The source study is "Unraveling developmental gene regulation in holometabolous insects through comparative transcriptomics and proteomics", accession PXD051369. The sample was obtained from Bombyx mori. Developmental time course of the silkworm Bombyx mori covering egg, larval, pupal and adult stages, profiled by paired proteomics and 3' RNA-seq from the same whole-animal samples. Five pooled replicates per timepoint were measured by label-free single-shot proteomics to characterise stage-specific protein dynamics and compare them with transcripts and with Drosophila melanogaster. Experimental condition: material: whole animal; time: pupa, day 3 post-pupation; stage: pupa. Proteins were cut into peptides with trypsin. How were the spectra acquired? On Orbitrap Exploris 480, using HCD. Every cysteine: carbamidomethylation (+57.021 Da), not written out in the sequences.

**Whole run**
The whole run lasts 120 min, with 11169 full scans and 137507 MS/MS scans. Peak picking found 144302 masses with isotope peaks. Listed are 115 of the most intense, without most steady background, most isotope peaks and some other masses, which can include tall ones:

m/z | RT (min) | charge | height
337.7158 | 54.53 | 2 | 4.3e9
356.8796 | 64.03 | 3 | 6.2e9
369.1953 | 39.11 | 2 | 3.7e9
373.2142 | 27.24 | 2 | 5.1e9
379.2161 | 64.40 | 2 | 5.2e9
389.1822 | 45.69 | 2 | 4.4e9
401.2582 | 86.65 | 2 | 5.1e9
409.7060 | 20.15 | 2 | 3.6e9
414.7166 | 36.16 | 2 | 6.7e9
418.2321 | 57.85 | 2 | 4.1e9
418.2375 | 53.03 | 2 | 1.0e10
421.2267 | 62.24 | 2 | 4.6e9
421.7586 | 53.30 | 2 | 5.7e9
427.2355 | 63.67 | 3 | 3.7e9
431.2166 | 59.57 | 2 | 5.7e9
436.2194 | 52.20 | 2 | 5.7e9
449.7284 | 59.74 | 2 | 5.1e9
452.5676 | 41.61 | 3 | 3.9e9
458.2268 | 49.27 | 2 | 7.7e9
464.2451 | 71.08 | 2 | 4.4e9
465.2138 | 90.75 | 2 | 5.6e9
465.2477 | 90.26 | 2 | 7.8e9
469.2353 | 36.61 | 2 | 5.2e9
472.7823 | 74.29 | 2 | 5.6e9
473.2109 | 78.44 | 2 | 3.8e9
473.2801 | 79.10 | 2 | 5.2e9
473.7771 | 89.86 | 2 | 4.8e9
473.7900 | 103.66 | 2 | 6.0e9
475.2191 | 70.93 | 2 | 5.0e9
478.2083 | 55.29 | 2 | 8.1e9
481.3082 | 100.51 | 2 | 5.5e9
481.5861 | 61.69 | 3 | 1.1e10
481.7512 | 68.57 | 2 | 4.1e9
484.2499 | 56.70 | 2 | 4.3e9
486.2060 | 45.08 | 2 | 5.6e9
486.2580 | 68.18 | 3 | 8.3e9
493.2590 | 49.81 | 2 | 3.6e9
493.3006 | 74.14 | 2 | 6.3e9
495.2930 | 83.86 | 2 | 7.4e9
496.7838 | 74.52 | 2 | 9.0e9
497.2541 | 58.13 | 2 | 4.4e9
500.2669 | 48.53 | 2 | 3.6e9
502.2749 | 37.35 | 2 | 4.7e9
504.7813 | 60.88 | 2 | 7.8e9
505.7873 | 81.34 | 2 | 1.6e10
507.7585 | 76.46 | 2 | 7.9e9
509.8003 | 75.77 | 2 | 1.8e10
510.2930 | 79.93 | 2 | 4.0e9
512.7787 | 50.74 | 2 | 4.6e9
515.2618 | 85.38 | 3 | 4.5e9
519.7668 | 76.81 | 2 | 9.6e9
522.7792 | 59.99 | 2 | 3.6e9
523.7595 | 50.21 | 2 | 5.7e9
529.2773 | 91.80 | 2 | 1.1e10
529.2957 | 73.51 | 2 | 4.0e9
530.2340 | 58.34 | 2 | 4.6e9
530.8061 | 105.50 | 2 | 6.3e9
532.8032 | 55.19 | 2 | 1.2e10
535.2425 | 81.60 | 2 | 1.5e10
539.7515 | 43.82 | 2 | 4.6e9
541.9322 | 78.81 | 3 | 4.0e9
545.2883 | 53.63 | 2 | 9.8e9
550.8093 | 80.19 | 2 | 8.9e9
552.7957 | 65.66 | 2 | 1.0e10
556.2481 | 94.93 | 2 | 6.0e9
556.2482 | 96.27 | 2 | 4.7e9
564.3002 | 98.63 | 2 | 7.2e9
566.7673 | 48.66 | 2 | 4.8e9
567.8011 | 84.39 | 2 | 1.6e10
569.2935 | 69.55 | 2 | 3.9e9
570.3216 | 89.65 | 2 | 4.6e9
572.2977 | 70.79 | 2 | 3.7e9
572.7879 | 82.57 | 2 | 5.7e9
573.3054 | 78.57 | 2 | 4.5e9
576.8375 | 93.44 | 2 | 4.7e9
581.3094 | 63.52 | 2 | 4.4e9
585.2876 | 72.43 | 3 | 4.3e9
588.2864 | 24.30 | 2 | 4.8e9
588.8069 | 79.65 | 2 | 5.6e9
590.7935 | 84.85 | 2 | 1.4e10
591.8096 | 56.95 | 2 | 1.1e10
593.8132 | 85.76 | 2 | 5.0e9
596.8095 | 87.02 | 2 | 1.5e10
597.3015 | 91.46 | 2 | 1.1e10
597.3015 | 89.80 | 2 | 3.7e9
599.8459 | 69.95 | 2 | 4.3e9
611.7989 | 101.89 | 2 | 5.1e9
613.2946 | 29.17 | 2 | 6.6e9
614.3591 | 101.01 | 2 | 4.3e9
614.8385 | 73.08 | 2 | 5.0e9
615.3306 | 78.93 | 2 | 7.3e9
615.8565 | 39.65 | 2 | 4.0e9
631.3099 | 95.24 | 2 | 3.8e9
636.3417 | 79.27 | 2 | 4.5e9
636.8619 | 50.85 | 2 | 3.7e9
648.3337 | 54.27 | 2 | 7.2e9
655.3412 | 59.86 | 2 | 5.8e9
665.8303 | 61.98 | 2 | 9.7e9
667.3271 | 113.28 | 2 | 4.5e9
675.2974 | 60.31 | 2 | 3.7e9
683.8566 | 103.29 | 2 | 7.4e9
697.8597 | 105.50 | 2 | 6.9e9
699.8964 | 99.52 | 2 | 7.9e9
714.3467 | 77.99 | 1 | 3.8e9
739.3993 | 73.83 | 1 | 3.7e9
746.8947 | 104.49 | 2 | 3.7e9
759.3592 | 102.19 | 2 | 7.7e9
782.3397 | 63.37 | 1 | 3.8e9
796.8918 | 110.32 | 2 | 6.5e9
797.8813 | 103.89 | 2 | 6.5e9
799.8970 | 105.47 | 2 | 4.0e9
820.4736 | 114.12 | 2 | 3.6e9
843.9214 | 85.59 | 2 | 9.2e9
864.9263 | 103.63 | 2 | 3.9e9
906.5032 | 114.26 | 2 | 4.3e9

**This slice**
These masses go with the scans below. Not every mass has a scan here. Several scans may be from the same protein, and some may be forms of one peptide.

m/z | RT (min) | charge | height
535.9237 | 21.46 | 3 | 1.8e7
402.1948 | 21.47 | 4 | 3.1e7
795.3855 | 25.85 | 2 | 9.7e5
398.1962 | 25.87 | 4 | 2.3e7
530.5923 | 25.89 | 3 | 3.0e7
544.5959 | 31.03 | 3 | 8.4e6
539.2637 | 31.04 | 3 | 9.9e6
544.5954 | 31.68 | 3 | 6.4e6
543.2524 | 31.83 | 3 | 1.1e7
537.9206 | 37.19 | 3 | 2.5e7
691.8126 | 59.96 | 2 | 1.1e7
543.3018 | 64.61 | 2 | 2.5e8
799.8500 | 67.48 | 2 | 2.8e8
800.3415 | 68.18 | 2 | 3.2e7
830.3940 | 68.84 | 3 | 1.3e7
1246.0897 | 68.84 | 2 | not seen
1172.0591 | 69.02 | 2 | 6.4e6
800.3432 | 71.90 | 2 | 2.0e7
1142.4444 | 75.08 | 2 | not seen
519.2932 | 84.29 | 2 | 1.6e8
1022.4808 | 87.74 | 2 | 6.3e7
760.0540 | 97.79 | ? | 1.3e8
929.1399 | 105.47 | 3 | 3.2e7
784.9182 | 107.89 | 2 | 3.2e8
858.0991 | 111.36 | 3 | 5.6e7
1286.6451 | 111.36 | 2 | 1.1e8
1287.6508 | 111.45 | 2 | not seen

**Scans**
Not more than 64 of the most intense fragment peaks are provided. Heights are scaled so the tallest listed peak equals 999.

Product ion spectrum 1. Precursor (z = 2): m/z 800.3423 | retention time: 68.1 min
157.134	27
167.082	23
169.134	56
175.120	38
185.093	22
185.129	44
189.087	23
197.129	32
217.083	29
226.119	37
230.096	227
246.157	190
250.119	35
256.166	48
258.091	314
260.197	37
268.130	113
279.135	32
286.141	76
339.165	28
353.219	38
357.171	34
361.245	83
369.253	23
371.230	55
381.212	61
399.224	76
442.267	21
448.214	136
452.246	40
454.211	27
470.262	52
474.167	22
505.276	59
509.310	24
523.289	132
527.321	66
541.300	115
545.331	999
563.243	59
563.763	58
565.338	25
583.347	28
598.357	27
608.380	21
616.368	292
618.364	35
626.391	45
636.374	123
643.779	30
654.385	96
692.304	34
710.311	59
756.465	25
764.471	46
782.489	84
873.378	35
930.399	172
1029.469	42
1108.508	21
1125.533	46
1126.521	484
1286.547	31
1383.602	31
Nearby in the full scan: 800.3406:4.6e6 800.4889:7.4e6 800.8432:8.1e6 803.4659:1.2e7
Peptide: TDPCPVGYFN(+0.98)SDAR
Posterior probability: 0.99
Close rivals: nothing close
Peak labels:
y1: 175.120
a2: 189.087
b2: 217.083
y2: 246.157
a3: 286.141
y4: 448.214
internal PCPV: 454.211
b4: 474.167
y5: 563.243
y10++: 563.763
y11++: 643.779
y12++: 692.304
y6: 710.311
y7: 873.378
y8: 930.399
y9: 1029.469
y10-H2O: 1108.508
y10: 1126.521
y11: 1286.547
y12: 1383.602

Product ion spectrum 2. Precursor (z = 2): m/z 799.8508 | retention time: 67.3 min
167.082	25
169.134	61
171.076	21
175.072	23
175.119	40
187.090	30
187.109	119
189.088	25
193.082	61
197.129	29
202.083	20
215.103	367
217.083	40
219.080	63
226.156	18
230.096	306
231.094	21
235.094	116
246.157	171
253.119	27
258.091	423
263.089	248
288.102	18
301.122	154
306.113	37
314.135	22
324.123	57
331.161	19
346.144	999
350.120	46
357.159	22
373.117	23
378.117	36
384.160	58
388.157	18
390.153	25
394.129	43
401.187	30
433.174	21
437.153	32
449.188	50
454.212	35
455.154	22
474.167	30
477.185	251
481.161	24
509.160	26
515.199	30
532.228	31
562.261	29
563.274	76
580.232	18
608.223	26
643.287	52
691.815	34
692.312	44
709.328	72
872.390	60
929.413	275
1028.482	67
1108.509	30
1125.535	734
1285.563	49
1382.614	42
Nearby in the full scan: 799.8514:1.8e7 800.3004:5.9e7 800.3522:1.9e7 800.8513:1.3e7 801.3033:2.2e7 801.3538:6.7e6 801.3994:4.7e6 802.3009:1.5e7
Against scan 1, the neutral mass is about 0.98 Da lighter. Recurring here: scan 1's b2, b4, y1 and y2. Moved by the same mass: that scan's y5 to 562.261, y6 to 709.328, y7 to 872.390, y8 to 929.413, y9 to 1028.482.
Peptide: TDPCPVGYFNSDAR
Posterior probability: 0.99
Close rivals: nothing close
Peak labels:
y1: 175.119
a2: 189.088
b2: 217.083
y2: 246.157
b3: 314.135
internal CPV: 357.159
internal DPC: 373.117
internal PCPV: 454.212
b4: 474.167
y5: 562.261
y10++: 563.274
y11++: 643.287
y12++: 691.815
y12++ M+1: 692.312
y6: 709.328
y7: 872.390
y8: 929.413
y9: 1028.482
y10-NH3: 1108.509
y10: 1125.535
y11: 1285.563
y12: 1382.614

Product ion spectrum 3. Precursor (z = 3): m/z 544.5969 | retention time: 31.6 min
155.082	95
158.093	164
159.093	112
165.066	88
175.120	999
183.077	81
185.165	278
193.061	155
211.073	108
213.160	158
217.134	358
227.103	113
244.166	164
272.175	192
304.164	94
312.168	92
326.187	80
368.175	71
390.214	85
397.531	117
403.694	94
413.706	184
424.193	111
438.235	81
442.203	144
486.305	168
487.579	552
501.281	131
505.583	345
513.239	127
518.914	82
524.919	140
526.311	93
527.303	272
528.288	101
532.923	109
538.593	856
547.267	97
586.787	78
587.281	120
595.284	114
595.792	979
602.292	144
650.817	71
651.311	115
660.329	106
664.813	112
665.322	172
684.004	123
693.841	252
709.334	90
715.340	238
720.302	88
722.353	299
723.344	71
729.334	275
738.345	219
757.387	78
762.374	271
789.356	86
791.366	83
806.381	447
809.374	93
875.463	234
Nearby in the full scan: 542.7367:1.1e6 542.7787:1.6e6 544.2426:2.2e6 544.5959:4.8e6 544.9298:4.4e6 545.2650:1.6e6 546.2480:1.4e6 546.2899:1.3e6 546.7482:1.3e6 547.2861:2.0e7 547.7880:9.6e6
Peptide: (+42.01)-EGGRPMRPNYQER
Posterior probability: 0.75
Close rivals: nothing close
Peak labels:
y1-NH3: 158.093
y1: 175.120
b2-H2O: 211.073
y2: 304.164
y6++: 403.694
b7++: 413.706
b4-H2O: 424.193
b4: 442.203
y12+++: 487.579
p-H2O+++: 538.593
y8++: 547.267
y9-H2O++: 586.787
y9-NH3++: 587.281
y4: 595.284
y9++: 595.792
b11++: 664.813
y11-NH3++: 693.841
y5: 709.334
y12-NH3++: 722.353
b12++: 729.334
y6-NH3: 789.356
y6: 806.381
b7-NH3: 809.374

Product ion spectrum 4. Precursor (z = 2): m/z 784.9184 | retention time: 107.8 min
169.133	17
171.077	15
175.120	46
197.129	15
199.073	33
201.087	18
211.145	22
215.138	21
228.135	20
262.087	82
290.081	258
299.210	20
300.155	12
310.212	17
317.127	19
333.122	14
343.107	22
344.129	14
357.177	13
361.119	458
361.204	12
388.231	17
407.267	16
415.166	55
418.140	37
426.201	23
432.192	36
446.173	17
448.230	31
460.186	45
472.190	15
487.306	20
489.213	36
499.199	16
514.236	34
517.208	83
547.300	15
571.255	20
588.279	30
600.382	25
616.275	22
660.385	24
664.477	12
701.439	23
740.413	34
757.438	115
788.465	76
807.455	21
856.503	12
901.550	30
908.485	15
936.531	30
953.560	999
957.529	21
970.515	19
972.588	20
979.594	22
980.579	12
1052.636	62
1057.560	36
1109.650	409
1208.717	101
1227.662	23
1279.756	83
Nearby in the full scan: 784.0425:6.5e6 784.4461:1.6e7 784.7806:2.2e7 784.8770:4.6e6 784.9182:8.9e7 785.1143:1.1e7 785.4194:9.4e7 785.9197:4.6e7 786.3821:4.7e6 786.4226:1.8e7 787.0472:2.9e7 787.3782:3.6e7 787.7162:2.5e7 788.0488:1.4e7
Peptide: CEAVGVPVPLVSWR
Posterior probability: 0.99
Close rivals: nothing close
Peak labels:
internal VP-CO: 169.133
y1: 175.120
internal VP: 197.129
internal EA: 201.087
internal PL: 211.145
internal AVG: 228.135
a2: 262.087
b2: 290.081
internal EAV: 300.155
internal VPL: 310.212
a3: 333.122
b3-H2O: 343.107
internal EAVG: 357.177
b3: 361.119
internal PVPL: 407.267
a4: 432.192
y3: 448.230
b4: 460.186
a5: 489.213
b5-H2O: 499.199
b5: 517.208
y4: 547.300
a6: 588.279
b6: 616.275
y5: 660.385
y6-NH3: 740.413
y6: 757.438
y7: 856.503
y8-NH3: 936.531
y8: 953.560
y9: 1052.636
y10: 1109.650
y11: 1208.717
y12: 1279.756
Further peaks fit a co-eluting peptide: KPLIIVAEDVDGEALSTLVVNR [z=3] - y3 388.231, y5 600.382, b6 664.477, y7 788.465, y8 901.550, y9 972.588

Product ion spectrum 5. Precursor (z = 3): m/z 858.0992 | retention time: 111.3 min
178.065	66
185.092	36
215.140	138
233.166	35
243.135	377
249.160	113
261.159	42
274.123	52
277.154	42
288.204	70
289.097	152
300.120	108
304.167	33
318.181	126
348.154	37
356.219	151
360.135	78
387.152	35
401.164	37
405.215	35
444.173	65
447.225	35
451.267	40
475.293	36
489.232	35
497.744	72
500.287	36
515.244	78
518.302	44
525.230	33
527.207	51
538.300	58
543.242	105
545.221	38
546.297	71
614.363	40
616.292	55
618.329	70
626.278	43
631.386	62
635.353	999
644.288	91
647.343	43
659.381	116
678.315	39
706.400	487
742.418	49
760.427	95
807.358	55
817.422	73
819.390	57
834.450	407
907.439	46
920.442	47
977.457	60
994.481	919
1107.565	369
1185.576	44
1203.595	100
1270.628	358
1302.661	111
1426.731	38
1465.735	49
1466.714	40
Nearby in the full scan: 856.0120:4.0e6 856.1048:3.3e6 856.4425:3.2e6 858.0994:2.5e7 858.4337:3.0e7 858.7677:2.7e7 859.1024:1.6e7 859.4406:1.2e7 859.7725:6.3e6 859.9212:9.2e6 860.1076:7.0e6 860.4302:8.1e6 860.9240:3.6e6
Peptide: LELFGVTPSDSGVYICQAPSYLR
Posterior probability: 0.99
Close rivals: nothing close
Peak labels:
internal PS: 185.092
a2: 215.140
internal LF-CO: 233.166
b2: 243.135
internal YI-CO: 249.160
internal LF: 261.159
internal IC: 274.123
internal YI: 277.154
y2: 288.204
internal CQ: 289.097
internal PSD: 300.120
internal FGV: 304.167
y5++: 318.181
internal PSY: 348.154
b3: 356.219
internal CQA: 360.135
internal PSDS: 387.152
internal FGVT: 405.215
internal PSDSG: 444.173
internal ELFG: 447.225
y3: 451.267
y8-NH3++: 489.232
y8++: 497.744
y4: 538.300
internal PSDSGV: 543.242
y5-NH3: 618.329
a6: 631.386
y5: 635.353
b6: 659.381
b7-H2O: 742.418
b7: 760.427
y7-NH3: 817.422
y7: 834.450
y8-NH3: 977.457
y8: 994.481
y9: 1107.565
b12-H2O: 1185.576
b12: 1203.595
y10: 1270.628
b13: 1302.661
y12: 1426.731
b14: 1465.735

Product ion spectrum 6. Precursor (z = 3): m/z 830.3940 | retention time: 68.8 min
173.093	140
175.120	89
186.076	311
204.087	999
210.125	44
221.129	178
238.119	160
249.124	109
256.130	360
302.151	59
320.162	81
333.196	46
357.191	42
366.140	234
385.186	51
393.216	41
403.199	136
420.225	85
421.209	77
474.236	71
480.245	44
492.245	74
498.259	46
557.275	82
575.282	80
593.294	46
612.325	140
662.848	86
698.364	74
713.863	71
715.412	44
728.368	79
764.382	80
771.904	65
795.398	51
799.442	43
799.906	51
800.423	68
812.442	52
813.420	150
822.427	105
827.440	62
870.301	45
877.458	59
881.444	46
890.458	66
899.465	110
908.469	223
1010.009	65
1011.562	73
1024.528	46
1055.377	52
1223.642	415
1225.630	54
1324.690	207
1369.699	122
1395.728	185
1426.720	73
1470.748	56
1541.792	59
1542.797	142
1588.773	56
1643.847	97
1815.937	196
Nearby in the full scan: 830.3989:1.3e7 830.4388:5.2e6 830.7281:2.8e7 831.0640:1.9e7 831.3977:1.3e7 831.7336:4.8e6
Peptide: ATTFATPDAIVHVNR carrying about 876 Da of N-glycan of unsettled composition
Posterior probability: 0.90
Close rivals: nothing close
Peak labels:
b2: 173.093
y1: 175.120
HexNAc-H2O: 186.076
HexNAc: 204.087
internal TF-CO: 221.129
internal TF: 249.124
b3-H2O: 256.130
internal TFA-H2O: 302.151
internal TFA: 320.162
HexHexNAc: 366.140
a4: 393.216
b4-H2O: 403.199
b4: 421.209
b5-H2O: 474.236
b5: 492.245
b6-H2O: 575.282
b6: 593.294
b13++: 662.848
Y1++: 908.469
Y2++: 1010.009
b12: 1225.630
b13: 1324.690
y14: 1541.792
Y1: 1815.937

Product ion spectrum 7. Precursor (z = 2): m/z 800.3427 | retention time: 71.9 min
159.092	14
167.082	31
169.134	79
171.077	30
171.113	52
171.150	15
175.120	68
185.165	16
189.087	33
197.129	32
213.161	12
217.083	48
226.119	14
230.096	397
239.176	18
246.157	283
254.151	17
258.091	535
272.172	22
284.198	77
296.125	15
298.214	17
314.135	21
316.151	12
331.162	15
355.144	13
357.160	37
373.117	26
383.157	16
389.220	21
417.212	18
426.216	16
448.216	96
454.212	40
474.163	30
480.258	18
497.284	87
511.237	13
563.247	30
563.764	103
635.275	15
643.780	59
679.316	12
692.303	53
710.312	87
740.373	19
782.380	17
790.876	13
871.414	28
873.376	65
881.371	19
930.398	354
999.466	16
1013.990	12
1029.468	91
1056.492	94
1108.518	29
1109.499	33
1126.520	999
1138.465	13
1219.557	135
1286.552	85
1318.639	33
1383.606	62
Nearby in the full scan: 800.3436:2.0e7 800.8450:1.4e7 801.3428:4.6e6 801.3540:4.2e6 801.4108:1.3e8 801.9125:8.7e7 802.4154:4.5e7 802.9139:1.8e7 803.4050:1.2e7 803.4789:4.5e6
The same precursor as scan 1, but 4 min later. Shared peaks include scan 1's y8, y9, y10, y10++, y11, y11++, y12 and y12++.
Peptide: TDPCPVGYFN(+0.98)SDAR
Posterior probability: 0.99
Close rivals: nothing close
Peak labels:
internal PV-CO: 169.134
y1: 175.120
a2: 189.087
internal PV: 197.129
b2: 217.083
internal PC-CO: 230.096
y2: 246.157
internal PVG: 254.151
internal PC: 258.091
b3-H2O: 296.125
b3: 314.135
internal PCP: 355.144
internal CPV: 357.160
internal DPC: 373.117
internal PVGY: 417.212
y4: 448.216
internal PCPV: 454.212
b4: 474.163
internal PCPVG: 511.237
y5: 563.247
y10++: 563.764
y11++: 643.780
y12++: 692.303
y6: 710.312
y7: 873.376
y8: 930.398
y9: 1029.468
y10-H2O: 1108.518
y10-NH3: 1109.499
y10: 1126.520
y11: 1286.552
y12: 1383.606

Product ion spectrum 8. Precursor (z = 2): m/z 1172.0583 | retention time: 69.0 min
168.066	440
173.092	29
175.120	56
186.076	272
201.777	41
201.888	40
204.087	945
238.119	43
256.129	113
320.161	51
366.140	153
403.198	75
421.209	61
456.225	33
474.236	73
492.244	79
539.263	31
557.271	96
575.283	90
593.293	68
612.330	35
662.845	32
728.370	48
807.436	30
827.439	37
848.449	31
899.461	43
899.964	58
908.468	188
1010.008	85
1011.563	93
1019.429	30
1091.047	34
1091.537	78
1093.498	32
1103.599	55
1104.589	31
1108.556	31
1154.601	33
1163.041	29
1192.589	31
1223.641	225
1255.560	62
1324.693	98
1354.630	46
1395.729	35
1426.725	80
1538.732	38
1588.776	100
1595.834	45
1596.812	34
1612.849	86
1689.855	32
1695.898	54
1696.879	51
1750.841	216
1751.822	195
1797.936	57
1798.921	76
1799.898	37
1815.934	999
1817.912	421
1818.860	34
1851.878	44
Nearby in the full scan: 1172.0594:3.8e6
Peptide: ATTFATPDAIVHVN(+730.26)R
Posterior probability: 0.90
Close rivals: nothing close
Peak labels:
HexNAc-2H2O: 168.066
b2: 173.092
y1: 175.120
HexNAc-H2O: 186.076
HexNAc: 204.087
b3-H2O: 256.129
internal TFA: 320.161
HexHexNAc: 366.140
b4-H2O: 403.198
b4: 421.209
b5-H2O: 474.236
b5: 492.244
b6-H2O: 575.283
b6: 593.293
b13++: 662.845
Y1++: 908.468
Y2++: 1010.008
Y3++: 1091.047
y10-H2O: 1103.599
y10-NH3: 1104.589
b13: 1324.693
Y0: 1612.849
Y1: 1815.934

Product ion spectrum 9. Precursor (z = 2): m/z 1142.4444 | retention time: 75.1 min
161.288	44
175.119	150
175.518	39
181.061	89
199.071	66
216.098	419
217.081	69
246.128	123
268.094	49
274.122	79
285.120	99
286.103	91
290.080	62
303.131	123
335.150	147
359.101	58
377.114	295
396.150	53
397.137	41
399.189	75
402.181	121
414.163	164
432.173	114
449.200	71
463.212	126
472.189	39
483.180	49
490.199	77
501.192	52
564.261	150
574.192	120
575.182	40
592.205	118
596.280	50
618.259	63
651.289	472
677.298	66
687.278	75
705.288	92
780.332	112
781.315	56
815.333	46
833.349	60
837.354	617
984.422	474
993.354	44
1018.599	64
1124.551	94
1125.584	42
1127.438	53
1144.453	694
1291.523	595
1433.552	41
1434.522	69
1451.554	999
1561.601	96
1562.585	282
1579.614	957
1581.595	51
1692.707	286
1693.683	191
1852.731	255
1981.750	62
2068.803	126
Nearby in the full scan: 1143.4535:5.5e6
Peptide: SQSECIQCFCFGESTQCR
Posterior probability: 0.99
Close rivals: nothing close
Peak labels:
y1: 175.119
b2-NH3: 199.071
b2: 216.098
internal SE: 217.081
internal CI-CO: 246.128
internal CI: 274.122
b3-H2O: 285.120
b3-NH3: 286.103
internal EC: 290.080
b3: 303.131
y2: 335.150
internal SEC-H2O: 359.101
internal SEC: 377.114
internal CIQ: 402.181
b4-H2O: 414.163
b4: 432.173
y3: 463.212
internal SECI: 490.199
y4: 564.261
b5-H2O: 574.192
b5-NH3: 575.182
b5: 592.205
y5: 651.289
a6: 677.298
b6-H2O: 687.278
b6: 705.288
y6: 780.332
b7-H2O: 815.333
b7: 833.349
y7: 837.354
y8: 984.422
y9: 1144.453
y10: 1291.523
y11-H2O: 1433.552
y11-NH3: 1434.522
y11: 1451.554
y12-H2O: 1561.601
y12-NH3: 1562.585
y12: 1579.614
y13: 1692.707
y14: 1852.731
y16: 2068.803

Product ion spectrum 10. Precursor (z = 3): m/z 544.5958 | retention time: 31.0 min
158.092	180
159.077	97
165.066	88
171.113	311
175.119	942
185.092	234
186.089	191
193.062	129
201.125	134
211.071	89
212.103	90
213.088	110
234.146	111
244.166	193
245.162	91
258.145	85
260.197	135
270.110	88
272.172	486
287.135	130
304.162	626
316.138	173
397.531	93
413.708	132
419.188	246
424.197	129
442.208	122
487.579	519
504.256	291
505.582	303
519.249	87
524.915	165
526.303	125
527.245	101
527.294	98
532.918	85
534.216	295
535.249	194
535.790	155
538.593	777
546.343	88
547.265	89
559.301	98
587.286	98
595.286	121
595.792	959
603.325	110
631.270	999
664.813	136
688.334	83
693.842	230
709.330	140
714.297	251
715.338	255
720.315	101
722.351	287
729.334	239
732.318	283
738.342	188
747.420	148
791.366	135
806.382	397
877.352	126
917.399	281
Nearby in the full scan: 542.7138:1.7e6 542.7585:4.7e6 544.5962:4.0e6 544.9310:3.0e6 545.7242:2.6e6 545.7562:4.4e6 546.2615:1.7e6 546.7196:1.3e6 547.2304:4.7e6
Peptide: (+42.01)-EGGRPMRPNYQER
Posterior probability: 0.85
Close rivals: nothing close
Peak labels:
y1-NH3: 158.092
y1: 175.119
b2-H2O: 211.071
internal PN: 212.103
y2-NH3: 287.135
y2: 304.162
b7++: 413.708
b4-H2O: 424.197
b4: 442.208
y12+++: 487.579
b9++: 519.249
p-H2O+++: 538.593
y8++: 547.265
y4: 595.286
y9++: 595.792
b11++: 664.813
y11-NH3++: 693.842
y5: 709.330
y12-NH3++: 722.351
b12++: 729.334
y6: 806.382

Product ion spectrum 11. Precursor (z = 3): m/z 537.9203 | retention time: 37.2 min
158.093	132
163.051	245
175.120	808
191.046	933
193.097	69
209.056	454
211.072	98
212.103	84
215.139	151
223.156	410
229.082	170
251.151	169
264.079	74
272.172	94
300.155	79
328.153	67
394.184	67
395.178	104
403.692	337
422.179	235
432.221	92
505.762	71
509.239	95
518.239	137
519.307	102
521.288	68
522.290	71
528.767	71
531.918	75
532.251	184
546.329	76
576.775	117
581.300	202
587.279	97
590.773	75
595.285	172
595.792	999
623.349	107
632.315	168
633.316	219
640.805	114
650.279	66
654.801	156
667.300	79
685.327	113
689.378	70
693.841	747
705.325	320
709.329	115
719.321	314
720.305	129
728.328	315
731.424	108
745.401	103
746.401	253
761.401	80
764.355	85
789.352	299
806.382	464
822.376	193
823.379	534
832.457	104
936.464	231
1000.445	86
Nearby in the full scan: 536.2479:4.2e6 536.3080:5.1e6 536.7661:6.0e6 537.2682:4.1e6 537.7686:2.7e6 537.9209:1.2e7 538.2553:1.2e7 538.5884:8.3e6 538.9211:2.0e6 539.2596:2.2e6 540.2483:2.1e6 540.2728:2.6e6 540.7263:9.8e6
Relative to scan 10, the neutral mass is about 20.03 Da lighter. Recurring here: scan 10's y1, y4, y5 and y9++. Moved by the same mass, divided by the ion's charge: scan 10's b4 to 422.179, b7++ to 403.692, b9++ to 509.239, b11++ to 654.801, b12++ to 719.321.
Peptide: EGGRPMRPNYQER and a sodium ion in place of a proton (+21.982 Da), position not fixed by the fragments
Posterior probability: 0.90
Close rivals: nothing close
Peak labels:
y1-NH3: 158.093
y1: 175.120
b2-H2O: 191.046
b2: 209.056
internal PN: 212.103
a4: 394.184
b7-NH3++: 395.178
b7++: 403.692
b4: 422.179
y3: 432.221
b9++: 509.239
p-H2O+++: 531.918
p-NH3+++: 532.251
y9-NH3++: 587.279
b10++: 590.773
y4: 595.285
y9++: 595.792
b6: 650.279
b11++: 654.801
y11-NH3++: 693.841
y5: 709.329
b12++: 719.321
b7-NH3: 789.352
b7: 806.382
b9-NH3: 1000.445

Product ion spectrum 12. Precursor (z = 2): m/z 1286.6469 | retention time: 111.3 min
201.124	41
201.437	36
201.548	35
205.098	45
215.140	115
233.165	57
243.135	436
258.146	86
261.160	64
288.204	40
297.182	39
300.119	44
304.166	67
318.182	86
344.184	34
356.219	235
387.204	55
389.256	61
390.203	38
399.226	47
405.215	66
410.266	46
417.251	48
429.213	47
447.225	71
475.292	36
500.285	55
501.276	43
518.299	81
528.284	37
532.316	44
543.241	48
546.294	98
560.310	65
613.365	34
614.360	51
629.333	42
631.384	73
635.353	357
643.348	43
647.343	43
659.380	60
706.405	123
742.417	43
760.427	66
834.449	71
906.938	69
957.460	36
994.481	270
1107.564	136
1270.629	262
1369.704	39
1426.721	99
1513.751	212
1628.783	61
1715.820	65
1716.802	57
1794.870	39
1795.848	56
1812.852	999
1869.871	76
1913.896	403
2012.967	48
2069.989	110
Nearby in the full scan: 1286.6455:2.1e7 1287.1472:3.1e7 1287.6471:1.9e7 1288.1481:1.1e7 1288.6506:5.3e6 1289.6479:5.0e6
The same neutral mass as scan 5, in a different charge state and at about the same time. The peaks in common include that scan's b7, y2, y5, y7, y8, y9, y10 and y12.
Peptide: LELFGVTPSDSGVYICQAPSYLR
Posterior probability: 0.99
Close rivals: nothing close
Peak labels:
internal VT: 201.124
internal FG: 205.098
a2: 215.140
internal LF-CO: 233.165
b2: 243.135
internal GVT: 258.146
internal LF: 261.160
y2: 288.204
internal PSD: 300.119
internal FGV: 304.166
internal LFG: 318.182
b3: 356.219
internal ELF: 390.203
internal FGVT: 405.215
internal LFGV: 417.251
internal ELFG: 447.225
a5: 532.316
internal PSDSGV: 543.241
b5: 560.310
a6: 631.384
y5: 635.353
b6: 659.380
b7-H2O: 742.417
b7: 760.427
y7: 834.449
y16++: 906.938
y17++: 957.460
y8: 994.481
y9: 1107.564
y10: 1270.629
y11: 1369.704
y12: 1426.721
y13: 1513.751
y14: 1628.783
y15: 1715.820
y16-NH3: 1795.848
y16: 1812.852
y18: 2012.967
y19: 2069.989

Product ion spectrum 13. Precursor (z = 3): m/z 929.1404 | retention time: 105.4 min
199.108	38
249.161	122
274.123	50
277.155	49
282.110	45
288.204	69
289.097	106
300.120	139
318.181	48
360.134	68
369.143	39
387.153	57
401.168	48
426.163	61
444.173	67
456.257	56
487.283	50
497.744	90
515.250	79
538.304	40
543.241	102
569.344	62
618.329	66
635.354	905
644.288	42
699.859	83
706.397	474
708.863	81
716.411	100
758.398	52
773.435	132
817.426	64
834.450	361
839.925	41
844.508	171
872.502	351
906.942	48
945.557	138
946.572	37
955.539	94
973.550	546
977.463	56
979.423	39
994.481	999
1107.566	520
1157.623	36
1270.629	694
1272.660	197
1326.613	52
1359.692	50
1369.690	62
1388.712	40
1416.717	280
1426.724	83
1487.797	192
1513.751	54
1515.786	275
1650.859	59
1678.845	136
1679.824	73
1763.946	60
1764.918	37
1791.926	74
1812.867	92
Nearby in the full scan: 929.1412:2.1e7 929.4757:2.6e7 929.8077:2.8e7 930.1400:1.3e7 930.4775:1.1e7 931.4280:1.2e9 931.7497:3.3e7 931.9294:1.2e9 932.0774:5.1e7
Relative to scan 12, this peptide measures about 213.12 Da heavier. The peaks in common include scan 12's y8, y9, y10, y11, y12, y13, y16 and y16++. Shifted by that mass: scan 12's b2 to 456.257 (b4 here), b3 to 569.344 (b5 here), b5 to 773.435 (b7 here), b6 to 872.502 (b8 here), b7 to 973.550 (b9 here).
Peptide: GRLELFGVTPSDSGVYICQAPSYLR
Posterior probability: 0.99
Close rivals: nothing close
Peak labels:
internal TP: 199.108
internal YI-CO: 249.161
internal IC: 274.123
internal YI: 277.155
internal PSD-H2O: 282.110
y2: 288.204
internal CQ: 289.097
internal PSD: 300.120
y5++: 318.181
internal CQA: 360.134
internal PSDS: 387.153
internal TPSD: 401.168
internal PSDSG: 444.173
b4: 456.257
b9++: 487.283
y8++: 497.744
y4: 538.304
internal PSDSGV: 543.241
b5: 569.344
y5-NH3: 618.329
y5: 635.354
b14-H2O++: 699.859
y6: 706.397
b14++: 708.863
b6: 716.411
b15++: 758.398
b7: 773.435
y7-NH3: 817.426
y7: 834.450
b16++: 839.925
a8: 844.508
b8: 872.502
y16++: 906.942
a9: 945.557
b9-H2O: 955.539
b9: 973.550
y8-NH3: 977.463
y8: 994.481
y9: 1107.566
b11: 1157.623
y10: 1270.629
b12: 1272.660
b13: 1359.692
y11: 1369.690
b14: 1416.717
y12: 1426.724
a15: 1487.797
y13: 1513.751
b15: 1515.786
a16: 1650.859
b16: 1678.845
a17: 1763.946
b17: 1791.926
y16: 1812.867

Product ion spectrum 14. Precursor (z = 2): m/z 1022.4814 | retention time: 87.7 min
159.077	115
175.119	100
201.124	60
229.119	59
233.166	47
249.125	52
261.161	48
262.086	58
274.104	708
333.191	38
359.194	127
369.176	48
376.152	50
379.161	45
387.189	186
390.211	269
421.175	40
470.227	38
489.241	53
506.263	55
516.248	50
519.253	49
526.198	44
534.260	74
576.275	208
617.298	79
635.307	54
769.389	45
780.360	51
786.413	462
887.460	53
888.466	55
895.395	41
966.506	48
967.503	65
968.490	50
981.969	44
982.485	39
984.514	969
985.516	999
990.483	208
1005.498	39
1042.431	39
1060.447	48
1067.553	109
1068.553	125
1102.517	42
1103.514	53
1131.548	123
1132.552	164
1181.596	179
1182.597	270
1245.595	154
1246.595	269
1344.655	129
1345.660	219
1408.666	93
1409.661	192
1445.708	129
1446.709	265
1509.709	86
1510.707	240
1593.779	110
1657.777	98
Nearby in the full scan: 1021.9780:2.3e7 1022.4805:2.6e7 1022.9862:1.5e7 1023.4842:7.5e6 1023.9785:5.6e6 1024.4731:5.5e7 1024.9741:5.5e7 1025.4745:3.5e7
Peptide: SADLFTYNM(+15.99)PTPLGEGGTR via the M+1 peak
Posterior probability: 0.95
Close rivals: nothing close
Peak labels:
b2: 159.077
y1: 175.119
internal DL-CO: 201.124
internal DL: 229.119
internal LF-CO: 233.166
internal FT: 249.125
internal LF: 261.161
internal NM(+15.99): 262.086
b3: 274.104
y3: 333.191
a4: 359.194
b4-H2O: 369.176
internal TYN: 379.161
b4: 387.189
y4: 390.211
a5: 506.263
b5-H2O: 516.248
y5: 519.253
internal TYNM(+15.99): 526.198
b5: 534.260
y6: 576.275
b6-H2O: 617.298
b6: 635.307
y8-NH3: 769.389
b7-H2O: 780.360
y8: 786.413
y9: 887.460
y9 M+1: 888.466
y10-H2O: 966.506
y10-H2O M+1: 967.503
y10: 984.514
y10 M+1: 985.516
b9-NH3: 1042.431
y11-CH4SO: 1067.553
y11-CH4SO M+1: 1068.553
y11: 1131.548
y11 M+1: 1132.552
y12-CH4SO: 1181.596
y12-CH4SO M+1: 1182.597
y12: 1245.595
y12 M+1: 1246.595
y13-CH4SO: 1344.655
y13-CH4SO M+1: 1345.660
y13: 1408.666
y13 M+1: 1409.661
y14-CH4SO: 1445.708
y14-CH4SO M+1: 1446.709
y14: 1509.709
y14 M+1: 1510.707

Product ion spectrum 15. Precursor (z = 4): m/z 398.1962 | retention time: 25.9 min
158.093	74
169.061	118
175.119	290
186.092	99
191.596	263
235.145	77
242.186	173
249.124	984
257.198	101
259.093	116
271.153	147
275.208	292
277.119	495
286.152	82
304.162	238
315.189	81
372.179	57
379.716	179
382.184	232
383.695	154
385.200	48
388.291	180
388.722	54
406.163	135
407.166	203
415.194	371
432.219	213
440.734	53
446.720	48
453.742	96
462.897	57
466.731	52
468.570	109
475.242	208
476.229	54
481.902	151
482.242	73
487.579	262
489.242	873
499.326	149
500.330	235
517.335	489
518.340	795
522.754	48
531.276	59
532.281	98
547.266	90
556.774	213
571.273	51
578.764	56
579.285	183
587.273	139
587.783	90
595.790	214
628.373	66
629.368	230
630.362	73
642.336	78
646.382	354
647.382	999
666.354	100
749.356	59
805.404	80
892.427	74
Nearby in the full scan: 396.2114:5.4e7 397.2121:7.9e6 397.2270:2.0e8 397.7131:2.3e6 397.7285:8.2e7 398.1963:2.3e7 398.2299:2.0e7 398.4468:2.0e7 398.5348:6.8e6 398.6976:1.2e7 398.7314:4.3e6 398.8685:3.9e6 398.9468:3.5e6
Compared with scan 11, the neutral mass is about 21.98 Da lighter. Shared peaks include scan 11's y1, y3 and y9++.
Peptide: EGGRPMRPNYQER
Posterior probability: 0.99
Close rivals: nothing close
Peak labels:
y1-NH3: 158.093
b2-H2O: 169.061
y1: 175.119
b4-H2O++: 191.596
b5++: 249.124
internal GGR: 271.153
y2-H2O: 286.152
y2: 304.162
b4-H2O: 382.184
b7-H2O++: 383.695
internal RPM: 385.200
y3-NH3: 415.194
y3: 432.219
y11+++: 468.570
y12+++: 487.579
b9-H2O++: 489.242
y8++: 547.266
y9-NH3++: 587.273
y9++: 595.790

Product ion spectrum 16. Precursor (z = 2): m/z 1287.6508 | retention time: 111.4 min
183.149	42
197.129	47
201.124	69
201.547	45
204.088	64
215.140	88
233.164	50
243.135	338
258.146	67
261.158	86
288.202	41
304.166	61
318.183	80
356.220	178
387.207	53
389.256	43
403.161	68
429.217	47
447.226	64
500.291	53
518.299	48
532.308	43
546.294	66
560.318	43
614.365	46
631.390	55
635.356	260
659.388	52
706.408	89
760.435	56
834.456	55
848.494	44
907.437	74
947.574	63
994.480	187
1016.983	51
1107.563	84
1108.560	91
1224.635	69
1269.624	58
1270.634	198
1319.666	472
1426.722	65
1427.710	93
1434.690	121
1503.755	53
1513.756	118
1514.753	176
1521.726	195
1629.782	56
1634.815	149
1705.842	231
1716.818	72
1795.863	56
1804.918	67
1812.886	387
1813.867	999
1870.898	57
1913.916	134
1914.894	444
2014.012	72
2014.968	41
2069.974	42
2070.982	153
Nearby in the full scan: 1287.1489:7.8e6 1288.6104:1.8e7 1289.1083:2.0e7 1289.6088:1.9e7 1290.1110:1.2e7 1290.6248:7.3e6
Peptide: LELFGVTPSDSGVYICQAPSYLR via the M+2 peak
Posterior probability: 0.99
Close rivals: nothing close
Peak labels:
a2: 215.140
b2: 243.135
internal GVT: 258.146
y2: 288.202
internal FGV: 304.166
internal LFG: 318.183
b3: 356.220
internal ELFG: 447.226
b5: 560.318
a6: 631.390
y5: 635.356
b6: 659.388
b7: 760.435
y7: 834.456
y8: 994.480
y9: 1107.563
y9 M+1: 1108.560
y10: 1270.634
y12: 1426.722
y13: 1513.756
y13 M+1: 1514.753
y16-NH3: 1795.863
y16: 1812.886
y17: 1913.916
y19: 2069.974
y19 M+1: 2070.982

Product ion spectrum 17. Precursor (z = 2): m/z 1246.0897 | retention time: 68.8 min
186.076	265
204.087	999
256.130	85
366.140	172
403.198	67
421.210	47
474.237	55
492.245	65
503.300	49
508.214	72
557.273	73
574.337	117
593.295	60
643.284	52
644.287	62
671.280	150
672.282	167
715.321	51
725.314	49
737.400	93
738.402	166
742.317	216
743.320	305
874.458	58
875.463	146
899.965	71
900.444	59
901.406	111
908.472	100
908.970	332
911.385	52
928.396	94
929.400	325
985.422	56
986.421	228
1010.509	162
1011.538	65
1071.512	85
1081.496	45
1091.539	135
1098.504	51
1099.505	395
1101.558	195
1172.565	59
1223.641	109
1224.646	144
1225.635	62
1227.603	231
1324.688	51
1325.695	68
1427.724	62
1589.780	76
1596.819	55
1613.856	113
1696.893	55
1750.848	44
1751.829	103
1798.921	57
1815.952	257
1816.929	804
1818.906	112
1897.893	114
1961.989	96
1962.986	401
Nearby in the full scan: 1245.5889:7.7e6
Peptide: ATTFATPDAIVHVN(+876.32)R via the M+2 peak
Posterior probability: 0.90
Close rivals: nothing close
Peak labels:
HexNAc-H2O: 186.076
HexNAc: 204.087
b3-H2O: 256.130
HexHexNAc: 366.140
b4-H2O: 403.198
b4: 421.210
b5-H2O: 474.237
b5: 492.245
b6: 593.295
Y1++: 908.472
Y1++ M+1: 908.970
b12: 1225.635
b13: 1324.688
b13 M+1: 1325.695
Y1: 1815.952
Y1+Fuc: 1961.989
Y1+Fuc M+1: 1962.986

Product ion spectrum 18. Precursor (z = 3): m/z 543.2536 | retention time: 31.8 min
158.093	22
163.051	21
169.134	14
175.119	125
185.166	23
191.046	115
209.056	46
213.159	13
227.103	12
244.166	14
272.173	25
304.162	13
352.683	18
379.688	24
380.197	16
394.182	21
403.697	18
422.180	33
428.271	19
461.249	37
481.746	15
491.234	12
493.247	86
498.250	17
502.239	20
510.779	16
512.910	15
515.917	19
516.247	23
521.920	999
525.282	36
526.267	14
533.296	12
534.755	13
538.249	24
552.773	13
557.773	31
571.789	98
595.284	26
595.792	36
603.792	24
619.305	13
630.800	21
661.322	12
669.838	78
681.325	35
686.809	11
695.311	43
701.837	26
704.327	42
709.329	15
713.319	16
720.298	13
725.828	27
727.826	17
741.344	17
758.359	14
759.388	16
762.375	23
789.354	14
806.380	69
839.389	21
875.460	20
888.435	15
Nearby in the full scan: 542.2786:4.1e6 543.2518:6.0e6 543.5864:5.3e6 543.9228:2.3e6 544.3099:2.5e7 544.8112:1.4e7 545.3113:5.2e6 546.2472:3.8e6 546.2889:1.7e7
Relative to scan 11, this peptide measures about 16.00 Da heavier. The peaks in common include that scan's b2, b4, y1, y4 and y5. Shifted by that mass, divided by the ion's charge: scan 11's y9++ to 603.792.
Peptide: EGGRPM(+15.99)RPNYQER with a sodium ion in place of a proton (+21.982 Da); the site is not settled
Posterior probability: 0.85
Close rivals: nothing close
Peak labels:
y1-NH3: 158.093
y1: 175.119
b2-H2O: 191.046
b2: 209.056
y2: 304.162
a4: 394.182
y6++: 403.697
b4: 422.180
y7++: 481.746
internal PM(+15.99)RP: 498.250
p-CH4SO+++: 521.920
y9-CH4SO++: 571.789
y4: 595.284
y9++: 603.792
y11-NH3++: 701.837
y5: 709.329
y6-NH3: 789.354
y6: 806.380

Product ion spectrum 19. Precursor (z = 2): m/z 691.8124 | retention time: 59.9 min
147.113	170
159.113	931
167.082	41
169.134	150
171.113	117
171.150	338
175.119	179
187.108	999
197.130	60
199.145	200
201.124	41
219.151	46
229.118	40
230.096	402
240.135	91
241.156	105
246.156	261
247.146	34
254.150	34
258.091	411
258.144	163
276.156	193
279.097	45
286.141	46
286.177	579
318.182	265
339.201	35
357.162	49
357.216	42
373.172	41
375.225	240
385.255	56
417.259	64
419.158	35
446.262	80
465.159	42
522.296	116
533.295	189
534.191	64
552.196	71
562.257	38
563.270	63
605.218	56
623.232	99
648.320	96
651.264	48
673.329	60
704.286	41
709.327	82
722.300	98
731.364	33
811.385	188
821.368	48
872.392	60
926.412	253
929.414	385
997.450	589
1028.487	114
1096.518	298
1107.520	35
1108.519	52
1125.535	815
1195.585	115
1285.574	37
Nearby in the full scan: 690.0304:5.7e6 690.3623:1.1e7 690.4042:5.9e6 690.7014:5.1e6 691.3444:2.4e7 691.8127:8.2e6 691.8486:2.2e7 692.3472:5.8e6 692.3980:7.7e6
Against scan 2, the neutral mass is about 216.08 Da lighter. Recurring here: scan 2's y5, y6, y7, y8, y9, y10, y10++ and y11. Moved by the same mass: scan 2's b4 to 258.091 (b2 here).
Peptide: PCPVGYFNSDAR
Posterior probability: 0.99
Close rivals: nothing close
Peak labels:
y1: 175.119
a2: 230.096
y2: 246.156
internal PVG: 254.150
b2: 258.091
internal CPV: 357.162
y5: 562.257
y10++: 563.270
y6: 709.327
b7: 821.368
y7: 872.392
y8: 929.414
y9: 1028.487
y10-H2O: 1107.520
y10-NH3: 1108.519
y10: 1125.535
y11: 1285.574

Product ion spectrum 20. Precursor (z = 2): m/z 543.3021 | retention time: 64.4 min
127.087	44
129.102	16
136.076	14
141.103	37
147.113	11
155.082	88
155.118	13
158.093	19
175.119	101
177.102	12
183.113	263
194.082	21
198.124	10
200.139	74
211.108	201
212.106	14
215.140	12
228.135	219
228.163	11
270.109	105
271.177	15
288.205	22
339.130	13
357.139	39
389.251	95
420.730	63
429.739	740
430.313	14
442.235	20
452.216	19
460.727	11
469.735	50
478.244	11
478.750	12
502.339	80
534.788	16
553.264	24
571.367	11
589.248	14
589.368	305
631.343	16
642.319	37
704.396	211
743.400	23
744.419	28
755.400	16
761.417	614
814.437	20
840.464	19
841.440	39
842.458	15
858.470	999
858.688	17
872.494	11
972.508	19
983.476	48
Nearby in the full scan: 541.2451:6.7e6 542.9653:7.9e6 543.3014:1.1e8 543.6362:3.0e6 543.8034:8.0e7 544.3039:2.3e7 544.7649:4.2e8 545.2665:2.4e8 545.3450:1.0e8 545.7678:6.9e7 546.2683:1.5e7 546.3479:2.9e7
Peptide: LNPGDSLTLR
Posterior probability: 0.99
Close rivals: nothing close
Peak labels:
internal PG-CO: 127.087
internal PG: 155.082
y1-NH3: 158.093
y1: 175.119
a2: 200.139
b2-NH3: 211.108
internal LT: 215.140
b2: 228.135
internal PGD: 270.109
y2-NH3: 271.177
y2: 288.205
internal PGDS: 357.139
y3: 389.251
y8-H2O++: 420.730
y8++: 429.739
y9-NH3++: 478.244
y9-NH3++ M+1: 478.750
y4: 502.339
p-NH3++: 534.788
y5: 589.368
y6: 704.396
y7-H2O: 743.400
y7: 761.417
y8-H2O: 840.464
y8-NH3: 841.440
y8: 858.470
y9: 972.508

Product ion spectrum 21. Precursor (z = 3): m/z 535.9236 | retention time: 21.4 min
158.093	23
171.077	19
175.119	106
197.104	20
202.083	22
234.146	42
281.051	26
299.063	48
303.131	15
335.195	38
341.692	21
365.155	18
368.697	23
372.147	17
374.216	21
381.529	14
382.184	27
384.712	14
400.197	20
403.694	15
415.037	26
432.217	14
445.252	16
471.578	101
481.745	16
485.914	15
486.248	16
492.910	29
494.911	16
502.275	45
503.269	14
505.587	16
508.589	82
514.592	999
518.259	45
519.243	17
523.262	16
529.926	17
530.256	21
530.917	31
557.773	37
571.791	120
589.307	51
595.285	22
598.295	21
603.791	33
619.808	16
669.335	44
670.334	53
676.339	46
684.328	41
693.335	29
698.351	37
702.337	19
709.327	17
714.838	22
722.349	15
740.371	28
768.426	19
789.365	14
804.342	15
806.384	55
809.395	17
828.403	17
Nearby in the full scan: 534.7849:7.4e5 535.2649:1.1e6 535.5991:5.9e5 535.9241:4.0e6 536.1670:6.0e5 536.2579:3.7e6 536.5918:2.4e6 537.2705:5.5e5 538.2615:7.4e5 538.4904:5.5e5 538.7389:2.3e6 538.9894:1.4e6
Against scan 15, the neutral mass is about 15.99 Da heavier. The peaks in common include scan 15's y1 and y3. Moved by the same mass, divided by the ion's charge: that scan's y9++ to 603.791, y12+++ to 492.910.
Peptide: EGGRPM(+15.99)RPNYQER
Posterior probability: 0.90
Close rivals: nothing close
Peak labels:
y1-NH3: 158.093
y1: 175.119
b4-H2O: 382.184
b4: 400.197
y6++: 403.694
y3: 432.217
y7++: 481.745
y12+++: 492.910
p-CH4SO+++: 514.592
p-H2O+++: 529.926
p-H2O+++ M+1: 530.256
y9-CH4SO++: 571.791
y4: 595.285
y9++: 603.791
y5: 709.327
y6: 806.384

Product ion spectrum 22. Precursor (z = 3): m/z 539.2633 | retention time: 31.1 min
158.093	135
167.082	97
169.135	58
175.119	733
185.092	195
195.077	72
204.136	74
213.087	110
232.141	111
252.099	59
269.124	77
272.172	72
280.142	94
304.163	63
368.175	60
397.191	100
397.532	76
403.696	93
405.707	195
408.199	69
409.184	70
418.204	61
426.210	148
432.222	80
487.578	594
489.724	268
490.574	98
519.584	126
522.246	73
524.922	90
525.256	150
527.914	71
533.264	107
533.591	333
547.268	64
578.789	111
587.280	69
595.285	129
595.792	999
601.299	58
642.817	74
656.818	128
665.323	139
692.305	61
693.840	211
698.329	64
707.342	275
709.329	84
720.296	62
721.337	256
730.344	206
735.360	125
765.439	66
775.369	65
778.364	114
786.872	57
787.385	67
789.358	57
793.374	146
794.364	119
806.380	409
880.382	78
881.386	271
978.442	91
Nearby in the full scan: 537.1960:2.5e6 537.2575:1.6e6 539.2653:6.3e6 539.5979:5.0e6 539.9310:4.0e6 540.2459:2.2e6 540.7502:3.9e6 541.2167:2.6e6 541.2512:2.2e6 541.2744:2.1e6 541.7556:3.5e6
Against scan 15, this peptide measures about 26.01 Da heavier. Recurring here: scan 15's y1, y2, y3, y8++, y9++ and y12+++.
Peptide: (+26.02)-EGGRPMRPNYQER
Posterior probability: 0.85
Close rivals: nothing close
Peak labels:
y1-NH3: 158.093
y1: 175.119
a2: 185.092
b2-H2O: 195.077
b2: 213.087
b3-H2O: 252.099
y2: 304.163
b7-NH3++: 397.191
y6++: 403.696
b7++: 405.707
b4-H2O: 408.199
b4-NH3: 409.184
b4: 426.210
y3: 432.222
y12+++: 487.578
p-H2O+++: 533.264
p-NH3+++: 533.591
y8++: 547.268
y9-NH3++: 587.280
y4: 595.285
y9++: 595.792
b11++: 656.818
y10-NH3++: 665.323
y5-NH3: 692.305
y11-NH3++: 693.840
y5: 709.329
b12++: 721.337
y6-NH3: 789.358
b7-NH3: 793.374
y6: 806.380

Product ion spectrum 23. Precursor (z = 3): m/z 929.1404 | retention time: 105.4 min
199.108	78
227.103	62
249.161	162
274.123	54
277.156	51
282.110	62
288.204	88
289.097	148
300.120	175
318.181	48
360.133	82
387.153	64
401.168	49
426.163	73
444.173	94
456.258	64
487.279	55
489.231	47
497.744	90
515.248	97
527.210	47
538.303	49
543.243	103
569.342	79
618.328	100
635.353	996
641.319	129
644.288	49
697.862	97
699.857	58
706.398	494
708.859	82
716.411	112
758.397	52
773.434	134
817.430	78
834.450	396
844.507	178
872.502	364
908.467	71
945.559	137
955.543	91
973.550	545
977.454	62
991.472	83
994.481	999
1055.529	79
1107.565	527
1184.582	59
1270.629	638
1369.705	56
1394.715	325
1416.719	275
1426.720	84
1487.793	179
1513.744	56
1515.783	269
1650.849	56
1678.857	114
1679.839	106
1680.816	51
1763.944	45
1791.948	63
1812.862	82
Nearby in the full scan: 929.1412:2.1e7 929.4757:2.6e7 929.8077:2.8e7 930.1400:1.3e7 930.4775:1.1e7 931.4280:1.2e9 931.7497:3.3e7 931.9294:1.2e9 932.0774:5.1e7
The same precursor as scan 13 and at about the same time. The peaks in common include that scan's y8, y8++, y9, y10, y11, y12, y13 and y16.
Peptide: GRLELFGVTPSDSGVYICQAPSYLR
Posterior probability: 0.99
Close rivals: nothing close
Peak labels:
internal TP: 199.108
internal YI-CO: 249.161
internal IC: 274.123
internal YI: 277.156
internal PSD-H2O: 282.110
y2: 288.204
internal CQ: 289.097
internal PSD: 300.120
y5++: 318.181
internal CQA: 360.133
internal PSDS: 387.153
internal TPSD: 401.168
internal PSDSG: 444.173
b4: 456.258
b9++: 487.279
y8-NH3++: 489.231
y8++: 497.744
y4: 538.303
internal PSDSGV: 543.243
b5: 569.342
y5-NH3: 618.328
y5: 635.353
b14-H2O++: 699.857
b14++: 708.859
b6: 716.411
b15++: 758.397
b7: 773.434
y7-NH3: 817.430
y7: 834.450
a8: 844.507
b8: 872.502
a9: 945.559
b9-H2O: 955.543
b9: 973.550
y8-NH3: 977.454
y8: 994.481
y9: 1107.565
y10: 1270.629
y11: 1369.705
b14: 1416.719
y12: 1426.720
a15: 1487.793
y13: 1513.744
b15: 1515.783
a16: 1650.849
b16: 1678.857
a17: 1763.944
b17: 1791.948
y16: 1812.862

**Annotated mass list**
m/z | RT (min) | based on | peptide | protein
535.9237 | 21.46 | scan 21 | EGGRPM(+15.99)RPNYQER | Hemolin (A0A8R2R804)
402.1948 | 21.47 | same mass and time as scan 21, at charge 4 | EGGRPM(+15.99)RPNYQER | Hemolin (A0A8R2R804)
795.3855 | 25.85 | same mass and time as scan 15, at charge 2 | EGGRPMRPNYQER | Hemolin (A0A8R2R804)
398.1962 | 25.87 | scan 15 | EGGRPMRPNYQER | Hemolin (A0A8R2R804)
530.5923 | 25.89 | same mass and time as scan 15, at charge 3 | EGGRPMRPNYQER | Hemolin (A0A8R2R804)
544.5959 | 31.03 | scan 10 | (+42.01)-EGGRPMRPNYQER | Hemolin (A0A8R2R804)
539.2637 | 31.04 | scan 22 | (+26.02)-EGGRPMRPNYQER | Hemolin (A0A8R2R804)
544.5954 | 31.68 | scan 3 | (+42.01)-EGGRPMRPNYQER (uncertain) | Hemolin (A0A8R2R804), if the peptide is right
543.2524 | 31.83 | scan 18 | EGGRPM(+15.99)RPNYQER and a sodium ion in place of a proton (+21.982 Da), position not fixed by the fragments | Hemolin (A0A8R2R804)
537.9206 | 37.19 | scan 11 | EGGRPMRPNYQER and a sodium ion in place of a proton (+21.982 Da), position not fixed by the fragments | Hemolin (A0A8R2R804)
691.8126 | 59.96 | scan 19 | PCPVGYFNSDAR | Hemolin (A0A8R2R804)
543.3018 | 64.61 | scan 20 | LNPGDSLTLR | Hemolin (A0A8R2R804)
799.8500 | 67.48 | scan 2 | TDPCPVGYFNSDAR | Hemolin (A0A8R2R804)
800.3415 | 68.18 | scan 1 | TDPCPVGYFN(+0.98)SDAR | Hemolin (A0A8R2R804)
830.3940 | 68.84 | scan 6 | ATTFATPDAIVHVNR, glycosylated (about 876 Da of glycan, composition uncertain) | Hemolin (A0A8R2R804)
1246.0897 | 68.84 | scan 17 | ATTFATPDAIVHVN(+876.32)R via the M+2 peak | Hemolin (A0A8R2R804)
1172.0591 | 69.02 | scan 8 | ATTFATPDAIVHVN(+730.26)R | Hemolin (A0A8R2R804)
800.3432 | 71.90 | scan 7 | TDPCPVGYFN(+0.98)SDAR | Hemolin (A0A8R2R804)
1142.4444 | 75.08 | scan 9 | SQSECIQCFCFGESTQCR | Hemolin (A0A8R2R804)
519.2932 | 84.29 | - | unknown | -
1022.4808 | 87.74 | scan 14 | SADLFTYNM(+15.99)PTPLGEGGTR via the M+1 peak | Hemolin (A0A8R2R804)
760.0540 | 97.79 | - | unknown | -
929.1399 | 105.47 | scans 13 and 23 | GRLELFGVTPSDSGVYICQAPSYLR | Hemolin (A0A8R2R804)
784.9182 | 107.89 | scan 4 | CEAVGVPVPLVSWR | Hemolin (A0A8R2R804)
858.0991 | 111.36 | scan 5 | LELFGVTPSDSGVYICQAPSYLR | Hemolin (A0A8R2R804)
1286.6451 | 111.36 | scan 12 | LELFGVTPSDSGVYICQAPSYLR | Hemolin (A0A8R2R804)
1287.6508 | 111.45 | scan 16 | LELFGVTPSDSGVYICQAPSYLR via the M+2 peak | Hemolin (A0A8R2R804)

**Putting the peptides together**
- Scans 1, 2, 4, 5, 6, 7, 8, 9, 10, 11, 12, 13, 14, 15, 16, 17, 18, 19, 20, 21, 22 and 23: 10 peptides of Hemolin (A0A8R2R804). These scans cover residues 1118-1130, 1132-1156, 1316-1339 and 1382-1447 of its 4228 residues. Scan 3 may belong here too.